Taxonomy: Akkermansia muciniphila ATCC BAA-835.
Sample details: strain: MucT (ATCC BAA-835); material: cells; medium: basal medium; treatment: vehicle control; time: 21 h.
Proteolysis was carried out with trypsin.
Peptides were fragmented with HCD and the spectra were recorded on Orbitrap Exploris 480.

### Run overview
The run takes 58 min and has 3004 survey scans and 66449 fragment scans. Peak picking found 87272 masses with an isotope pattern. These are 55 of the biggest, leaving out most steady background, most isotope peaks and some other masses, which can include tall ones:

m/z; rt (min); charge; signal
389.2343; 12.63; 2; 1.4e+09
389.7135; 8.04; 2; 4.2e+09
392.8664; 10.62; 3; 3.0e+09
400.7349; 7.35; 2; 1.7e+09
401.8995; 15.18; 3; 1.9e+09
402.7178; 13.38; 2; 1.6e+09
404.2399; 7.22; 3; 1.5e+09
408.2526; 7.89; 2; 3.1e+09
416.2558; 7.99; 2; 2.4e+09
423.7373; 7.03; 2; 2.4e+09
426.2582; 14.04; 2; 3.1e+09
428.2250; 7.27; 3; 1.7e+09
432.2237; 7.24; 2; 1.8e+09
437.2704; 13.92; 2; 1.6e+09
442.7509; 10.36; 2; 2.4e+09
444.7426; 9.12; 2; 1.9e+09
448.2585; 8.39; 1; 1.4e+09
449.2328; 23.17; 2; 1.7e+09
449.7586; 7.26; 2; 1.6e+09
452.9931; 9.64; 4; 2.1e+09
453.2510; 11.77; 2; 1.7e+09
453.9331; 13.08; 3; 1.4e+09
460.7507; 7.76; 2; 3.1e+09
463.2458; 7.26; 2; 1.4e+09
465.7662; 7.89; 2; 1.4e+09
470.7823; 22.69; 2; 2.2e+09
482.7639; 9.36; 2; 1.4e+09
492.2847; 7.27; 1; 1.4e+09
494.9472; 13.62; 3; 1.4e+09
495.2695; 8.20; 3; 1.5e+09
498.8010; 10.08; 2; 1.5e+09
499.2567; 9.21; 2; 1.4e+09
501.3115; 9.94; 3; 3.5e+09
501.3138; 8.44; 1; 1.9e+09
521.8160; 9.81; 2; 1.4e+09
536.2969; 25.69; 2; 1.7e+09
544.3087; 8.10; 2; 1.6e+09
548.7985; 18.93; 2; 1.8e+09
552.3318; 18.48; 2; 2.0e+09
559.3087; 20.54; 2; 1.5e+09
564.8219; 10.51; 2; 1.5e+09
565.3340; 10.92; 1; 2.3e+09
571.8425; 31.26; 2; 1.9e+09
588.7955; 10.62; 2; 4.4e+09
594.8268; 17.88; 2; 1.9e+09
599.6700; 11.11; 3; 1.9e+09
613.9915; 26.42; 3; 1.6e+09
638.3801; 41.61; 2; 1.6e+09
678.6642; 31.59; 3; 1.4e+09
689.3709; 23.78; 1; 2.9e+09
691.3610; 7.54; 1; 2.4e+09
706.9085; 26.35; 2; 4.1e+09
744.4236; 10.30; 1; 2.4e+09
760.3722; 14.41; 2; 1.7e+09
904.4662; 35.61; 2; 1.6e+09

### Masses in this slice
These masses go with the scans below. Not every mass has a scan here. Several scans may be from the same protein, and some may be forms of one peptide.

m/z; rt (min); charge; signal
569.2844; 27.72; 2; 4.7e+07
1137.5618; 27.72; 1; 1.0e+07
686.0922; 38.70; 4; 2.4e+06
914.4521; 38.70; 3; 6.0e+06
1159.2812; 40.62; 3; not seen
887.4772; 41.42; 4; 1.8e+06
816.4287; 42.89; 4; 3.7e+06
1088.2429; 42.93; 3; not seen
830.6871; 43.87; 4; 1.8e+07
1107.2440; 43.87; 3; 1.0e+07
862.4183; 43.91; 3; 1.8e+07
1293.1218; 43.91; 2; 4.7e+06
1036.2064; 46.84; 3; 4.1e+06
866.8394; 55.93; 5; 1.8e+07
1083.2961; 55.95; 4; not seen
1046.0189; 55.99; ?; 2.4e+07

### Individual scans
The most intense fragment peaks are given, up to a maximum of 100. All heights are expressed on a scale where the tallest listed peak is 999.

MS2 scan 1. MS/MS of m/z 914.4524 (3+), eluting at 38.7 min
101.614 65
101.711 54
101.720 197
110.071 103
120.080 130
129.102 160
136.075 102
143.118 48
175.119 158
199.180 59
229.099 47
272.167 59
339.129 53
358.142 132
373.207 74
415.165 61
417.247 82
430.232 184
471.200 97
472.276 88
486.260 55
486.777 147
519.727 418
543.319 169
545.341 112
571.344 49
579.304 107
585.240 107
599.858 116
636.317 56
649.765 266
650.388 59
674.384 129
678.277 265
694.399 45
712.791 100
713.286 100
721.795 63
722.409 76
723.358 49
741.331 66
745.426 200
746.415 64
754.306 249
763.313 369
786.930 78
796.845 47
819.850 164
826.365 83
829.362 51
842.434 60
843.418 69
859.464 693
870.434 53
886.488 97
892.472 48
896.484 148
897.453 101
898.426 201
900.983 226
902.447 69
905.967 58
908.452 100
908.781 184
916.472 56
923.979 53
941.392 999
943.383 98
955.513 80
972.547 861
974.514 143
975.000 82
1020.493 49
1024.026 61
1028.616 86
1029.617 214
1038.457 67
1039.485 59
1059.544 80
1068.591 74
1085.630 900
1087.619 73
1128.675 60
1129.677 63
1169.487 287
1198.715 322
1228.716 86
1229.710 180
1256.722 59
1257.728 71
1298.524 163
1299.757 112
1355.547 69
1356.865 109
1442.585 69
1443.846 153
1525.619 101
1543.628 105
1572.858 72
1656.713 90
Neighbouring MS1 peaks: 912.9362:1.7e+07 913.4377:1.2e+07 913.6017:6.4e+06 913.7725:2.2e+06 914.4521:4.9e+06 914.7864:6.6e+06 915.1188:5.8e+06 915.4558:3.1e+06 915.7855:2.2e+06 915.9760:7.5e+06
Labelled peaks: 175.119 (y1 +R), 417.247 (y3 +LE), 545.341 (y4 +K), 674.384 (y5 +E), 745.426 (y6 +A), 859.464 (y7 +N), 430.232 (y7^2+), 972.547 (y8 +I), 486.777 (y8^2+), 1085.630 (y9 +I), 543.319 (y9^2+), 1198.715 (y10 +I), 599.858 (y10^2+), 1299.757 (y11 +T), 650.388 (y11^2+), 722.409 (y13^2+ +GS), 1572.858 (y14 +E), 786.930 (y14^2+), 900.983 (y16^2+ +PM), 579.304 (b5), 636.317 (b6 +G), 723.358 (b7 +S), 826.365 (b8 +C), 941.392 (b9 +D), 471.200 (b9^2+), 519.727 (b10^2+ +P), 1169.487 (b11 +M), 585.240 (b11^2+), 1298.524 (b12 +E), 649.765 (b12^2+), 1355.547 (b13 +G), 678.277 (b13^2+), 1442.585 (b14 +S), 721.795 (b14^2+), 1543.628 (b15 +T), 1656.713 (b16 +I), 842.434 (y7-17), 955.513 (y8-17), 892.472 (y16-17^2+), 712.791 (b14-18^2+), 713.286 (b14-17^2+), 1525.619 (b15-18), 763.313 (b15-18^2+), 819.850 (b16-18^2+), 908.452 (precursor-18^3+), 908.781 (precursor-17^3+), 229.099 (int PM), 358.142 (int PME), 415.165 (int PMEG), 120.080 (imm F)
Shortlist:
* RAFGFGSCDPMEGSTIIINAEKLER: 0.99
Protein: Ribonuclease G (CXT95_07450, A0A2N8I1Y1)

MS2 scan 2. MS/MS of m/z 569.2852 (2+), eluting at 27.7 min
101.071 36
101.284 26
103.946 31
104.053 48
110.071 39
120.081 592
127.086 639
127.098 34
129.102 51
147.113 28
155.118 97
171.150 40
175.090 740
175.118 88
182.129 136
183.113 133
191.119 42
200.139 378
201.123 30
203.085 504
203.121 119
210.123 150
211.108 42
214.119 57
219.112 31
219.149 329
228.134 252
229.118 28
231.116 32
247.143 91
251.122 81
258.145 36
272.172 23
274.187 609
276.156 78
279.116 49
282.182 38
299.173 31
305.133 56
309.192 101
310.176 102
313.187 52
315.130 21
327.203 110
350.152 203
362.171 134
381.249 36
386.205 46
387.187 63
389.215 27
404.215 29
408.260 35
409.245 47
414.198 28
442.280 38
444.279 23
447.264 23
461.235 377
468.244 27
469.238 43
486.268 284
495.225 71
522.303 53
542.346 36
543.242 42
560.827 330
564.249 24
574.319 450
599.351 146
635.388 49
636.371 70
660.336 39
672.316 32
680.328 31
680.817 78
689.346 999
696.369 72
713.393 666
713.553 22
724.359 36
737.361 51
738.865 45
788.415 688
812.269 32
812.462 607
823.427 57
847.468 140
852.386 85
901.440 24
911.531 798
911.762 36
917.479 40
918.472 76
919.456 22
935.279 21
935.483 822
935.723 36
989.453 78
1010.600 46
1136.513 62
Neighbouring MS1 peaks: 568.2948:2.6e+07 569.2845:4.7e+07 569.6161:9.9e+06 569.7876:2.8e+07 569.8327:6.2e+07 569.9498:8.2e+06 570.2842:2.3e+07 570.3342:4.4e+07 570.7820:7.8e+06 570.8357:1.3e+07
Labelled peaks: 147.113 (y1 +K), 276.156 (y2 +E), 404.215 (y3 +Q), 461.235 (y4 +G), 574.319 (y5 +I), 689.346 (y6 +D), 788.415 (y7 +V), 935.483 (y8 +F), 468.244 (y8^2+), 203.085 (b2 +AM), 350.152 (b3 +F), 564.249 (b5 +VD), 129.102 (y1-18), 258.145 (y2-18), 386.205 (y3-18), 387.187 (y3-17), 672.316 (y6-17), 917.479 (y8-18), 175.090 (a2), 201.123 (int DI-28), 219.149 (int FV-28), 229.118 (int DI), 247.143 (int FV), 251.122 (int MF-28), 279.116 (int MF), 299.173 (int IGQ), 315.130 (int GQE), 362.171 (int FVD), 414.198 (int DIGQ), 101.071 (imm Q), 104.053 (imm M), 120.081 (imm F)
Shortlist:
* AMFVDIGQEK: 0.99
Protein: Ribonuclease G (CXT95_07450, A0A2N8I1Y1)

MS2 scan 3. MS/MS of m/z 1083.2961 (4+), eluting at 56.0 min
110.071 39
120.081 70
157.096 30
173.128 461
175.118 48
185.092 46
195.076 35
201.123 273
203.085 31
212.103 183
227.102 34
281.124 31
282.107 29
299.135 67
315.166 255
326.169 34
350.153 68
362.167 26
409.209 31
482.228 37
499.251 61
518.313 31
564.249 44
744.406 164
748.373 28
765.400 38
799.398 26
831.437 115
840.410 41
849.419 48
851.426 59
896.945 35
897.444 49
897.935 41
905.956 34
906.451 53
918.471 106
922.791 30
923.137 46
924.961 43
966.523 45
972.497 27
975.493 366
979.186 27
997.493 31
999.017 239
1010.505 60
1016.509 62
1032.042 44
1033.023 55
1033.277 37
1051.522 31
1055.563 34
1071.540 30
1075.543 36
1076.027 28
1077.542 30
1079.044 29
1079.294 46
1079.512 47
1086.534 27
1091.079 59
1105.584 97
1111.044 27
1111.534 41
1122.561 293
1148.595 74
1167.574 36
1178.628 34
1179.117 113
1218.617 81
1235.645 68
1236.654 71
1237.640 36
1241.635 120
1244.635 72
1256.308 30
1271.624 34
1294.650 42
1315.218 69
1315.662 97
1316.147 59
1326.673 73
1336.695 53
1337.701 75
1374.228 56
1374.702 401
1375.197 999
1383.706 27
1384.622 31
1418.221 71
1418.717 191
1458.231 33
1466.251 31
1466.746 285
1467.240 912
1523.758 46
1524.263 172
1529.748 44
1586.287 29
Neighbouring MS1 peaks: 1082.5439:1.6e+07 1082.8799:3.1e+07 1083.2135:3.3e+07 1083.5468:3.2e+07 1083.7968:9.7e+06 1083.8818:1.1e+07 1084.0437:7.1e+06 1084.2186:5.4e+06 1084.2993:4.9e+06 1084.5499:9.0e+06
Against scan 2, this peptide measures about 3192.60 Da heavier. The peaks in common include scan 2's b2, b3 and b5.
Labelled peaks: 765.400 (y13^2+), 999.017 (y18^2+), 1055.563 (y19^2+ +L), 1091.079 (y20^2+ +A), 1148.595 (y21^2+ +D), 1241.635 (y22^2+ +W), 1383.706 (y24^2+ +HF), 1218.617 (y32^3+), 1256.308 (y33^3+ +I), 1294.650 (y34^3+ +D), 203.085 (b2 +AM), 350.153 (b3 +F), 564.249 (b5 +VD), 851.426 (b15^2+), 924.961 (b16^2+ +F), 1167.574 (b20^2+), 1374.702 (y24-18^2+), 1079.044 (precursor-17^4+), 110.071 (imm H), 120.081 (imm F), 1079.294 (precursor-17^4+ isotope), 1375.197 (y24-18^2+ isotope)
Shortlist:
* AMFVDIGQEKNAFLHFWDALPAALDSSLEEIEREGRPK: 0.90
Protein: Ribonuclease G (CXT95_07450, A0A2N8I1Y1)
Apparently also in the isolation window: SINPSPYMFFMRLPEVTLFGSSPELMVR (3+), giving 175.118 (y1), 201.123 (b2), 315.166 (b3), 499.251 (b5), 518.313 (y4), 744.406 (y6), 831.437 (y7), 918.471 (y8), 975.493 (y9), 1122.561 (y10), 1235.645 (y11), 1336.695 (y12)

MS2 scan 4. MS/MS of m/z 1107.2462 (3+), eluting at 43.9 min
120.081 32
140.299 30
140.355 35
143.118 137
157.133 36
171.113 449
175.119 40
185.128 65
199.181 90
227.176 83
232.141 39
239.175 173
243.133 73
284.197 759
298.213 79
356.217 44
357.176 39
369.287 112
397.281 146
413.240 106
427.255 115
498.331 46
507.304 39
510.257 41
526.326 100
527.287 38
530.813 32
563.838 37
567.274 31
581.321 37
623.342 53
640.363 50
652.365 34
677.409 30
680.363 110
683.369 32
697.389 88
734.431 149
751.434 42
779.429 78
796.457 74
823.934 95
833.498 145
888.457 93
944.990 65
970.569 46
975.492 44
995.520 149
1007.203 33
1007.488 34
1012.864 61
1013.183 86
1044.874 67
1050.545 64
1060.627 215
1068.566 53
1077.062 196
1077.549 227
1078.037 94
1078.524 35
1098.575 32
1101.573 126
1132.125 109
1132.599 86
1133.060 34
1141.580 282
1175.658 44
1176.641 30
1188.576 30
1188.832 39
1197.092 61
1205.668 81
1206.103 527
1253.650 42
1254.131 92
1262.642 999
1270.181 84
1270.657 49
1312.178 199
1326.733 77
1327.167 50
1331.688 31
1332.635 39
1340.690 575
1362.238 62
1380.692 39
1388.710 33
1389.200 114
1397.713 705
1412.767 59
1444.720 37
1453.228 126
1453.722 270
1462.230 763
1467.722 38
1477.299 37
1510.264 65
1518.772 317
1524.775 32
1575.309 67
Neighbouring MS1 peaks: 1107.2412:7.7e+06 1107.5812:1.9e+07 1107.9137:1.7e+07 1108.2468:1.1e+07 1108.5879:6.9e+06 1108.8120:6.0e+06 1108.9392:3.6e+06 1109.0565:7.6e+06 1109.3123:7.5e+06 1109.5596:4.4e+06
Labelled peaks: 175.119 (y1 +R), 232.141 (y2 +G), 507.304 (y4 +FK), 677.409 (y6 +GI), 734.431 (y7 +G), 833.498 (y8 +V), 1060.627 (y10 +NI), 530.813 (y10^2+), 1175.658 (y11 +D), 823.934 (y15^2+), 888.457 (y16^2+ +E), 944.990 (y17^2+ +I), 995.520 (y18^2+ +T), 1077.062 (y19^2+ +Y), 1141.580 (y20^2+ +E), 1206.103 (y21^2+ +E), 1262.642 (y22^2+ +L), 1312.178 (y23^2+ +V), 1340.690 (y24^2+ +G), 1397.713 (y25^2+ +N), 1462.230 (y26^2+ +E), 1518.772 (y27^2+ +L), 1575.309 (y28^2+ +L), 1050.545 (y28^3+), 171.113 (b2 +VA), 284.197 (b3 +L), 397.281 (b4 +L), 526.326 (b5 +E), 640.363 (b6 +N), 697.389 (b7 +G), 796.457 (b8 +V), 1133.060 (y20-17^2+), 1197.092 (y21-18^2+), 1253.650 (y22-18^2+), 1254.131 (y22-17^2+), 1331.688 (y24-18^2+), 1388.710 (y25-18^2+), 1389.200 (y25-17^2+), 1453.228 (y26-18^2+), 1453.722 (y26-17^2+), 1510.264 (y27-17^2+), 623.342 (b6-17), 680.363 (b7-17), 779.429 (b8-17), 143.118 (a2), 369.287 (a4), 498.331 (a5), 1101.573 (precursor-17^3+), 157.133 (int AL-28), 185.128 (int AL), 199.181 (int LL-28), 227.176 (int LL), 243.133 (int LE), 298.213 (int ALL), 356.217 (int LLE), 357.176 (int LEN), 427.255 (int ALLE), 120.081 (imm F)
Shortlist:
* VALLENGVLEEYTIEREGEDNIVGGIFKGR: 0.99
Protein: Ribonuclease G (CXT95_07450, A0A2N8I1Y1)

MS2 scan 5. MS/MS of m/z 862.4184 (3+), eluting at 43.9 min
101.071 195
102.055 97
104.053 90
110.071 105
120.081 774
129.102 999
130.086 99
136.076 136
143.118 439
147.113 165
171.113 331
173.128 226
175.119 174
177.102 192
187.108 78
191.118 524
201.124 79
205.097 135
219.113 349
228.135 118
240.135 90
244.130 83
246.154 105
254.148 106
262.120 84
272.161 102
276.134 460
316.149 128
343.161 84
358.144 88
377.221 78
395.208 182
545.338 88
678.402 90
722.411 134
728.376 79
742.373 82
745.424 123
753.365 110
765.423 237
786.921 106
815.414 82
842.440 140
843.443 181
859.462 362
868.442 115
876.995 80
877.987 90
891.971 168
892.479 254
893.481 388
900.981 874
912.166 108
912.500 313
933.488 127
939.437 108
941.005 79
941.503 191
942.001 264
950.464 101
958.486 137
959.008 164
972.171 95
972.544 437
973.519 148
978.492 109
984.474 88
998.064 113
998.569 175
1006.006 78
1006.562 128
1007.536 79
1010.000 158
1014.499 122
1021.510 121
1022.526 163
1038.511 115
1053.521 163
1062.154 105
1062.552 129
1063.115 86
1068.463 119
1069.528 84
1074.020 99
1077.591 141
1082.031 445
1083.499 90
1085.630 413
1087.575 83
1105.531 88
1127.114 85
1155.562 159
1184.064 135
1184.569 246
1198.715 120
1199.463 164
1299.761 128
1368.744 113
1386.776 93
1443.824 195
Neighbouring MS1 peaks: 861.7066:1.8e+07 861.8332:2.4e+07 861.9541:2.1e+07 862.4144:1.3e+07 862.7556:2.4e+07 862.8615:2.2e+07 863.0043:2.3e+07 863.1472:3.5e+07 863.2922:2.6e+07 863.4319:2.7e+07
Relative to scan 1, the neutral mass is about 156.10 Da lighter. Shared peaks include scan 1's y7, y8, y9, y10, y11, y13^2+, y14^2+ and y16^2+. Moved by the same mass: that scan's b13 to 1199.463 (b12 here).
Labelled peaks: 175.119 (y1 +R), 545.338 (y4 +KLE), 745.424 (y6 +AE), 859.462 (y7 +N), 972.544 (y8 +I), 1085.630 (y9 +I), 1198.715 (y10 +I), 1299.761 (y11 +T), 1386.776 (y12 +S), 1443.824 (y13 +G), 722.411 (y13^2+), 786.921 (y14^2+ +E), 900.981 (y16^2+ +PM), 958.486 (y17^2+ +D), 1010.000 (y18^2+ +C), 1053.521 (y19^2+ +S), 1082.031 (y20^2+ +G), 1155.562 (y21^2+ +F), 1184.064 (y22^2+ +G), 219.113 (b2 +AF), 276.134 (b3 +G), 1199.463 (b12), 842.440 (y7-17), 843.443 (y15-18^2+), 891.971 (y16-18^2+), 892.479 (y16-17^2+), 191.118 (a2), 177.102 (int FG-28), 205.097 (int FG), 228.135 (int IN), 262.120 (int GFG), 358.144 (int PME), 102.055 (imm E), 104.053 (imm M), 120.081 (imm F), 1184.569 (y22^2+ isotope)
Shortlist:
* AFGFGSCDPMEGSTIIINAEKLER: 0.99
Protein: Ribonuclease G (CXT95_07450, A0A2N8I1Y1)

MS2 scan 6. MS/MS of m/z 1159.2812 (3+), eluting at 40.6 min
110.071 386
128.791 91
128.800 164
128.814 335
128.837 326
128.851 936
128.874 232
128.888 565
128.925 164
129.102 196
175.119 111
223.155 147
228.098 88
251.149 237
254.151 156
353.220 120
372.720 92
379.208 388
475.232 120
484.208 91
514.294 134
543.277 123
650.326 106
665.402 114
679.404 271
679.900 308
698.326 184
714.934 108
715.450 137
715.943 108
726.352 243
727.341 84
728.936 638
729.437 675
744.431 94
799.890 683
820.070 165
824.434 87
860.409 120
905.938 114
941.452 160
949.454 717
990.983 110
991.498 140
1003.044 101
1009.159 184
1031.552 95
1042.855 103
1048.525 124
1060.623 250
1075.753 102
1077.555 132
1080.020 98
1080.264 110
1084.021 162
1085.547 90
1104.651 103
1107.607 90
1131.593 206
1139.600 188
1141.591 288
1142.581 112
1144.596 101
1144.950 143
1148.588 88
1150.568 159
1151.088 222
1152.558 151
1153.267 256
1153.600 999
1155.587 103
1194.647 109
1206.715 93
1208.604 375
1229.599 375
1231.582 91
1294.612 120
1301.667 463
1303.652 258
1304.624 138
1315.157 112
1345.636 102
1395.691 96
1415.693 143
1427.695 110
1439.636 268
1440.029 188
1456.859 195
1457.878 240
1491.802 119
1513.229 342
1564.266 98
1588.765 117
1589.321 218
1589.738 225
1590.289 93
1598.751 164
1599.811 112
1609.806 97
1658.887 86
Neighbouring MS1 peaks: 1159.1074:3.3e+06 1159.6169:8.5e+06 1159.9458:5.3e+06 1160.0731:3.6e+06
Relative to scan 4, the neutral mass is about 156.10 Da heavier. Shared peaks include scan 4's y1, y10 and y20^2+.
Labelled peaks: 175.119 (y1 +R), 254.151 (y4^2+ +FKG), 1060.623 (y10), 1141.591 (y20^2+), 1151.088 (b20^2+), 1208.604 (b21^2+ +D), 1303.652 (y23-17^2+), 665.402 (b6-17), 1077.555 (b19-18^2+), 1142.581 (b20-17^2+), 1153.267 (precursor-18^3+), 1153.600 (precursor-17^3+)
Shortlist:
* RVALLENGVLEEYTIEREGEDNIVGGIFKGR: 0.60
* anything else: 0.40
Protein: Ribonuclease G (CXT95_07450, A0A2N8I1Y1), if the peptide is right

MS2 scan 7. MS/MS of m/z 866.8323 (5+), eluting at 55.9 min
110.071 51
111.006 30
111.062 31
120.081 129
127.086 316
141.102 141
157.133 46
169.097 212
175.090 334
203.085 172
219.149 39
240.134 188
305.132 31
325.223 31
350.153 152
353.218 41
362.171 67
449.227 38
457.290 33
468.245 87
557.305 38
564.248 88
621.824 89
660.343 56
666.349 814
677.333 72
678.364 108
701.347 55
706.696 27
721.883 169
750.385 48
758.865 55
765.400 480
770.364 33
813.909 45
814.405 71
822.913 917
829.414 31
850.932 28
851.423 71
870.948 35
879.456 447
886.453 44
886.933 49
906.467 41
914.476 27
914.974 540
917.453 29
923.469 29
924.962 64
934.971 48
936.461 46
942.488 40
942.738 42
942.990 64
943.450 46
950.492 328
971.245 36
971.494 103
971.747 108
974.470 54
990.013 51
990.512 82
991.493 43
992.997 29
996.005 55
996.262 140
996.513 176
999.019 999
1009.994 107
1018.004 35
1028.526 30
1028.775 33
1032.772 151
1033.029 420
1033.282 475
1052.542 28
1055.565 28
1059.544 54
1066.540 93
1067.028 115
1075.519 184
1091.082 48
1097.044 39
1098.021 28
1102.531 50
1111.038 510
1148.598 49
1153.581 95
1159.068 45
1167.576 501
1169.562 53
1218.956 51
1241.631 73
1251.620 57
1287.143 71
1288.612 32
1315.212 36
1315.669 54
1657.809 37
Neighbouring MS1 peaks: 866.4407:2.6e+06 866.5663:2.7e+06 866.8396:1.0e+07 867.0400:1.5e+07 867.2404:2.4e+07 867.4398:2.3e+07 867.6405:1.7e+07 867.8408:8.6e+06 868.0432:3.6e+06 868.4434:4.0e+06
The same neutral mass as scan 3, in a different charge state and at about the same time. The peaks in common include that scan's b16^2+, b20^2+, y13^2+, y18^2+, y19^2+, y20^2+, y21^2+ and y22^2+.
Labelled peaks: 457.290 (y4), 557.305 (y9^2+), 621.824 (y10^2+ +E), 678.364 (y11^2+ +L), 721.883 (y12^2+ +S), 765.400 (y13^2+ +S), 822.913 (y14^2+ +D), 879.456 (y15^2+ +L), 914.974 (y16^2+ +A), 950.492 (y17^2+ +A), 999.019 (y18^2+ +P), 666.349 (y18^3+), 1055.565 (y19^2+ +L), 1091.082 (y20^2+ +A), 1148.598 (y21^2+ +D), 1241.631 (y22^2+ +W), 203.085 (b2 +AM), 350.153 (b3 +F), 449.227 (b4 +V), 564.248 (b5 +D), 677.333 (b6 +I), 851.423 (b15^2+), 924.962 (b16^2+ +F), 1018.004 (b17^2+ +W), 1075.519 (b18^2+ +D), 1111.038 (b19^2+ +A), 1167.576 (b20^2+ +L), 1251.620 (b22^2+ +PA), 1287.143 (b23^2+ +A), 813.909 (y14-18^2+), 814.405 (y14-17^2+), 870.948 (y15-17^2+), 906.467 (y16-17^2+), 990.013 (y18-18^2+), 990.512 (y18-17^2+), 1102.531 (b10-17), 1159.068 (b20-17^2+), 175.090 (a2), 141.102 (int PA-28), 169.097 (int PA), 240.134 (int PAA), 353.218 (int ALPA), 362.171 (int FVD), 468.245 (int PAALD), 110.071 (imm H), 120.081 (imm F)
Shortlist:
* AMFVDIGQEKNAFLHFWDALPAALDSSLEEIEREGRPK: 0.90
Protein: Ribonuclease G (CXT95_07450, A0A2N8I1Y1)

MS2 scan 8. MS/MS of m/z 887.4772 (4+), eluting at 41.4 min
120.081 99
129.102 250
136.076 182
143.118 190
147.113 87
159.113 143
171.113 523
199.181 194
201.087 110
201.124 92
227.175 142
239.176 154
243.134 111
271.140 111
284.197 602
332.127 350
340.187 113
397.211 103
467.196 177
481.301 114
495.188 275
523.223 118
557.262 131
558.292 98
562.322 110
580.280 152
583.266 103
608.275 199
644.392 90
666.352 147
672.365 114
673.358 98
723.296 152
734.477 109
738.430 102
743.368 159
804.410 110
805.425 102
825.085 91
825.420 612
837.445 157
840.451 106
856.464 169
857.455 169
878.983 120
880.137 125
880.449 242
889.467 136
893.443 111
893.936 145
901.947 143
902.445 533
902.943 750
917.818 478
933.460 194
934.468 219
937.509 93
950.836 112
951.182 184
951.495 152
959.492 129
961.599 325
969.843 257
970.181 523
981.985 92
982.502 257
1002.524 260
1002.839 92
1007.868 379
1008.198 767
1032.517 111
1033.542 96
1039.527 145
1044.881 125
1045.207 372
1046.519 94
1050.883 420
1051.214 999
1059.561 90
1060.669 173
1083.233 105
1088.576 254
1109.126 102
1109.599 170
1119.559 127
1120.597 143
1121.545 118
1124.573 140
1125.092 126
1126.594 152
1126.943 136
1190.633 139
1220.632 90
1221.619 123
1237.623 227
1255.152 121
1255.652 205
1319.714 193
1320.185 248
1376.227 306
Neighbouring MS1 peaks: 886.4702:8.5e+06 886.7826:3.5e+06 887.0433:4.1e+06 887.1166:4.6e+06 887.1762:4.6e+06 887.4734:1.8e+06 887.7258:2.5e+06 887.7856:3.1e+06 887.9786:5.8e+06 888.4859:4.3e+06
Against scan 4, this peptide measures about 227.16 Da heavier. Recurring here: that scan's b2 and b3. Shifted by that mass, divided by the ion's charge: that scan's y4 to 734.477 (y6 here), y7 to 961.599 (y9 here), y8 to 1060.669 (y10 here), y10^2+ to 644.392 (y12^2+ here), y15^2+ to 937.509 (y17^2+ here).
Labelled peaks: 147.113 (y1 +K), 734.477 (y6), 961.599 (y9 +GGI), 481.301 (y9^2+), 1060.669 (y10 +V), 644.392 (y12^2+ +NI), 937.509 (y17^2+), 1190.633 (y21^2+), 1255.152 (y22^2+ +E), 880.137 (y23^3+ +E), 1376.227 (y24^2+ +L), 917.818 (y24^3+), 950.836 (y25^3+ +V), 969.843 (y26^3+ +G), 1007.868 (y27^3+ +N), 1050.883 (y28^3+ +E), 1088.576 (y29^3+ +L), 171.113 (b2 +VA), 284.197 (b3 +L), 129.102 (y1-18), 1121.545 (b20-18^2+), 143.118 (a2), 271.140 (int NGV), 120.081 (imm F), 136.076 (imm Y), 970.181 (y26^3+ isotope), 1008.198 (y27^3+ isotope), 1051.214 (y28^3+ isotope), 1255.652 (y22^2+ isotope)
Shortlist:
* VALLENGVLEEYTIEREGEDNIVGGIFKGRVK: 0.99
Protein: Ribonuclease G (CXT95_07450, A0A2N8I1Y1)
Apparently also in the isolation window: ANPLEFAIPGIEGETSVENQGSSLAK (3+), giving 562.322 (y6), 743.368 (b7), 933.460 (y9), 1119.559 (y11)

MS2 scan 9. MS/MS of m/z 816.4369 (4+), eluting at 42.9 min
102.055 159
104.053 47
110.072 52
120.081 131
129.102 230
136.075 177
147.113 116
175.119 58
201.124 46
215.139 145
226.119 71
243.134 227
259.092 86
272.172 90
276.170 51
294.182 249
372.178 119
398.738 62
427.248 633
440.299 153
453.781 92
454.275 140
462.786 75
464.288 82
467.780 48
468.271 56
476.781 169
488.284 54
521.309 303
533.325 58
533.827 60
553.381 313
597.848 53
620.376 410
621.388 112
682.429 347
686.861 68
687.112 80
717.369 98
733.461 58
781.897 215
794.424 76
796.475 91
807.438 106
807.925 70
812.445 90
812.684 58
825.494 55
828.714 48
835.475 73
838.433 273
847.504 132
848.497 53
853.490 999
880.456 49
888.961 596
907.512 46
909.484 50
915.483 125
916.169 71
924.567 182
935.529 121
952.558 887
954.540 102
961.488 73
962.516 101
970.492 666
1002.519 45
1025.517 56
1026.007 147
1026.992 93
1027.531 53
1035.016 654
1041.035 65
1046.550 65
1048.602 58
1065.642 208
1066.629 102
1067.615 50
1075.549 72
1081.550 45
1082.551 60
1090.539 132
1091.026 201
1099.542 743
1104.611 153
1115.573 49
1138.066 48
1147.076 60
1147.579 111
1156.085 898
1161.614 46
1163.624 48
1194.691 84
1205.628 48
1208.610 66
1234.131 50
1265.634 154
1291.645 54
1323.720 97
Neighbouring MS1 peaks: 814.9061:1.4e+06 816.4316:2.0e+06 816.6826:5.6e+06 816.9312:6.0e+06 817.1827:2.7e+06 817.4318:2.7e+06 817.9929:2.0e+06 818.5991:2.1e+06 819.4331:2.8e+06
Labelled peaks: 147.113 (y1 +K), 294.182 (y2 +F), 464.288 (y4 +GI), 521.309 (y5 +G), 620.376 (y6 +V), 733.461 (y7 +I), 847.504 (y8 +N), 962.516 (y9 +D), 717.369 (y13^2+), 781.897 (y14^2+ +E), 838.433 (y15^2+ +I), 888.961 (y16^2+ +T), 970.492 (y17^2+ +Y), 1035.016 (y18^2+ +E), 1099.542 (y19^2+ +E), 1156.085 (y20^2+ +L), 1205.628 (y21^2+ +V), 1234.131 (y22^2+ +G), 440.299 (b4), 553.381 (b5 +L), 682.429 (b6 +E), 796.475 (b7 +N), 398.738 (b7^2+), 853.490 (b8 +G), 427.248 (b8^2+), 952.558 (b9 +V), 476.781 (b9^2+), 1065.642 (b10 +L), 533.325 (b10^2+), 1194.691 (b11 +E), 597.848 (b11^2+), 1323.720 (b12 +E), 794.424 (b14^2+ +YT), 915.483 (b16^2+ +IE), 1208.610 (b21^2+), 1265.634 (b22^2+ +N), 129.102 (y1-18), 276.170 (y2-18), 880.456 (y16-17^2+), 961.488 (y17-18^2+), 1026.007 (y18-18^2+), 1090.539 (y19-18^2+), 1091.026 (y19-17^2+), 1147.076 (y20-18^2+), 1147.579 (y20-17^2+), 120.081 (b2-17^2+), 835.475 (b8-18), 935.529 (b9-17), 467.780 (b9-18^2+), 468.271 (b9-17^2+), 1048.602 (b10-17), 825.494 (a8), 924.567 (a9), 215.139 (int TI), 243.134 (int LE), 259.092 (int EE), 372.178 (int LEE), 102.055 (imm E), 136.075 (imm Y), 533.827 (b10^2+ isotope)
Shortlist:
* RVALLENGVLEEYTIEREGEDNIVGGIFK: 0.90
Protein: Ribonuclease G (CXT95_07450, A0A2N8I1Y1)

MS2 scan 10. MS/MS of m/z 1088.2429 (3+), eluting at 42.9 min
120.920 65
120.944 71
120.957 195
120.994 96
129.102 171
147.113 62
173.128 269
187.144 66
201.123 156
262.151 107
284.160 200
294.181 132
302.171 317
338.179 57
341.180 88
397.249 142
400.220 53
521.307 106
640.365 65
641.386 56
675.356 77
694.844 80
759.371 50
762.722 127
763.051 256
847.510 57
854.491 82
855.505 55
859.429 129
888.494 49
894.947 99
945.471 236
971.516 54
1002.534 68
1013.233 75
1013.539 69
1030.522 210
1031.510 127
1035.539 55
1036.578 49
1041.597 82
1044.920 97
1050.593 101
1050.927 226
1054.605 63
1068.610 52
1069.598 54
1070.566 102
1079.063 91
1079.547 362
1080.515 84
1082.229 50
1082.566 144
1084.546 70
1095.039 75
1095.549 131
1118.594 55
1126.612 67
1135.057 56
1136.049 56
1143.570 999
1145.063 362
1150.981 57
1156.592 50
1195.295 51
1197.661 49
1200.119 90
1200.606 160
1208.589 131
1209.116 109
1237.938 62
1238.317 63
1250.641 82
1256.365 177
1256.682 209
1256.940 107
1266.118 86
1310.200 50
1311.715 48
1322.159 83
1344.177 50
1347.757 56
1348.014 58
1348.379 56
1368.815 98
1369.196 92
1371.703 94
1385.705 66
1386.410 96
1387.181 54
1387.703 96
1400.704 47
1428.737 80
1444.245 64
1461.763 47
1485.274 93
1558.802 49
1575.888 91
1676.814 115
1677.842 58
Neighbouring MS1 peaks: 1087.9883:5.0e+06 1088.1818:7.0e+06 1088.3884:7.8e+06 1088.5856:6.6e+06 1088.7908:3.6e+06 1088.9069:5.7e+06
The same neutral mass as scan 9, in a different charge state and at about the same time. Shared peaks include that scan's b21^2+, y1, y2, y5 and y8.
Labelled peaks: 147.113 (y1 +K), 294.181 (y2 +F), 521.307 (y5 +GGI), 847.510 (y8 +NIV), 1208.589 (b21^2+), 1322.159 (b23^2+ +NI), 1371.703 (b24^2+ +V), 1428.737 (b26^2+ +GG), 1485.274 (b27^2+ +I), 1558.802 (b28^2+ +F), 129.102 (y1-18), 1082.229 (precursor-18^3+), 1082.566 (precursor-17^3+)
Shortlist:
* RVALLENGVLEEYTIEREGEDNIVGGIFK: 0.60
* anything else: 0.40
Protein: Ribonuclease G (CXT95_07450, A0A2N8I1Y1), if the peptide is right

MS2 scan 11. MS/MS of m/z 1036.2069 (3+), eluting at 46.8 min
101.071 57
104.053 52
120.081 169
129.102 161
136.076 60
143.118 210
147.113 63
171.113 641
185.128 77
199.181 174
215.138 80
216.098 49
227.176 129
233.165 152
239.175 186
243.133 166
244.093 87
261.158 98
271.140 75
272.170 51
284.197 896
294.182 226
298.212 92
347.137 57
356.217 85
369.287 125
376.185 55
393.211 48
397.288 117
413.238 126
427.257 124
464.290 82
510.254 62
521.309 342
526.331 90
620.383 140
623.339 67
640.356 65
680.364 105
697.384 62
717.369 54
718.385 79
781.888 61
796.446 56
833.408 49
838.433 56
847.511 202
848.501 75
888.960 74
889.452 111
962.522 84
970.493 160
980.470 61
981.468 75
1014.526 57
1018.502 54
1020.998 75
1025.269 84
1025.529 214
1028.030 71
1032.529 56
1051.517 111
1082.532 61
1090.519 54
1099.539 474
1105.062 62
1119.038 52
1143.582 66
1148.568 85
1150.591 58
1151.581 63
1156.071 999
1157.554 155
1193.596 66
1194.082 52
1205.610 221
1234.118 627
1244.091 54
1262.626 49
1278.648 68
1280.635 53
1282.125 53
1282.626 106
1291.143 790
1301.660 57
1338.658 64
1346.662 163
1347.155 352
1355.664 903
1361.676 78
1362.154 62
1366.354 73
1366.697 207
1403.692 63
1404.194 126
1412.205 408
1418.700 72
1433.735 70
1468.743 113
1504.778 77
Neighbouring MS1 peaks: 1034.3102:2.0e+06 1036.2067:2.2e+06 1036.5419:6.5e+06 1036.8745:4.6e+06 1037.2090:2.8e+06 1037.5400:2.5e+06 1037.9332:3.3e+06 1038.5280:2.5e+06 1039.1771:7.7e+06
Against scan 9, this peptide measures about 156.12 Da lighter. Recurring here: scan 9's y14^2+, y15^2+, y16^2+, y17^2+, y19^2+, y20^2+, y21^2+ and y22^2+. Moved by the same mass: that scan's b7 to 640.356 (b6 here), b8 to 697.384 (b7 here), b9 to 796.446 (b8 here).
Labelled peaks: 147.113 (y1 +K), 294.182 (y2 +F), 464.290 (y4 +GI), 521.309 (y5 +G), 261.158 (y5^2+), 620.383 (y6 +V), 847.511 (y8 +NI), 962.522 (y9 +D), 1433.735 (y13), 717.369 (y13^2+), 781.888 (y14^2+ +E), 838.433 (y15^2+ +I), 888.960 (y16^2+ +T), 970.493 (y17^2+ +Y), 1099.539 (y19^2+ +EE), 1156.071 (y20^2+ +L), 1205.610 (y21^2+ +V), 1234.118 (y22^2+ +G), 1291.143 (y23^2+ +N), 1355.664 (y24^2+ +E), 1412.205 (y25^2+ +L), 1468.743 (y26^2+ +L), 171.113 (b2 +VA), 284.197 (b3 +L), 397.288 (b4 +L), 526.331 (b5 +E), 640.356 (b6 +N), 697.384 (b7 +G), 796.446 (b8 +V), 129.102 (y1-18), 1090.519 (y19-18^2+), 1282.125 (y23-18^2+), 1282.626 (y23-17^2+), 1346.662 (y24-18^2+), 1347.155 (y24-17^2+), 1403.692 (y25-17^2+), 623.339 (b6-17), 680.364 (b7-17), 1150.591 (b11-17), 143.118 (a2), 369.287 (a4), 185.128 (int AL), 199.181 (int LL-28), 215.138 (int TI), 216.098 (int EN-28), 227.176 (int LL), 243.133 (int LE), 244.093 (int EN), 271.140 (int NGV), 298.212 (int ALL), 356.217 (int LLE), 427.257 (int ALLE), 120.081 (imm F), 136.076 (imm Y), 1404.194 (y25-17^2+ isotope)
Shortlist:
* VALLENGVLEEYTIEREGEDNIVGGIFK: 0.99
Protein: Ribonuclease G (CXT95_07450, A0A2N8I1Y1)

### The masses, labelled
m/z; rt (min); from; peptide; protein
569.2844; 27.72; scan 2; AMFVDIGQEK; Ribonuclease G (A0A2N8I1Y1)
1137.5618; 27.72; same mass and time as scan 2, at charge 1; AMFVDIGQEK; Ribonuclease G (A0A2N8I1Y1)
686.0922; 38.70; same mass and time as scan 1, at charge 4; RAFGFGSCDPMEGSTIIINAEKLER; Ribonuclease G (A0A2N8I1Y1)
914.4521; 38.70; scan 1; RAFGFGSCDPMEGSTIIINAEKLER; Ribonuclease G (A0A2N8I1Y1)
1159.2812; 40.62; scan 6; RVALLENGVLEEYTIEREGEDNIVGGIFKGR (uncertain); Ribonuclease G (A0A2N8I1Y1), if the peptide is right
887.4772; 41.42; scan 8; VALLENGVLEEYTIEREGEDNIVGGIFKGRVK; Ribonuclease G (A0A2N8I1Y1)
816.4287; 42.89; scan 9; RVALLENGVLEEYTIEREGEDNIVGGIFK; Ribonuclease G (A0A2N8I1Y1)
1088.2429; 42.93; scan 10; RVALLENGVLEEYTIEREGEDNIVGGIFK (uncertain); Ribonuclease G (A0A2N8I1Y1), if the peptide is right
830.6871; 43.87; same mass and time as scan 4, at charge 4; VALLENGVLEEYTIEREGEDNIVGGIFKGR; Ribonuclease G (A0A2N8I1Y1)
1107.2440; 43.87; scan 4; VALLENGVLEEYTIEREGEDNIVGGIFKGR; Ribonuclease G (A0A2N8I1Y1)
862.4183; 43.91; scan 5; AFGFGSCDPMEGSTIIINAEKLER; Ribonuclease G (A0A2N8I1Y1)
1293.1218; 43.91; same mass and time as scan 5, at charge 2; AFGFGSCDPMEGSTIIINAEKLER; Ribonuclease G (A0A2N8I1Y1)
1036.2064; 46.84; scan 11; VALLENGVLEEYTIEREGEDNIVGGIFK; Ribonuclease G (A0A2N8I1Y1)
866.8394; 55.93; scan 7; AMFVDIGQEKNAFLHFWDALPAALDSSLEEIEREGRPK; Ribonuclease G (A0A2N8I1Y1)
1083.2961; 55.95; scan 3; AMFVDIGQEKNAFLHFWDALPAALDSSLEEIEREGRPK; Ribonuclease G (A0A2N8I1Y1)
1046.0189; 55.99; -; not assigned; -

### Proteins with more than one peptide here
- Scans 1, 2, 3, 4, 5, 7, 8, 9 and 11: 8 peptides of Ribonuclease G (CXT95_07450, A0A2N8I1Y1). These scans cover residues 7-64 and 72-109 of its 531 residues. Scans 6 and 10 may belong here too.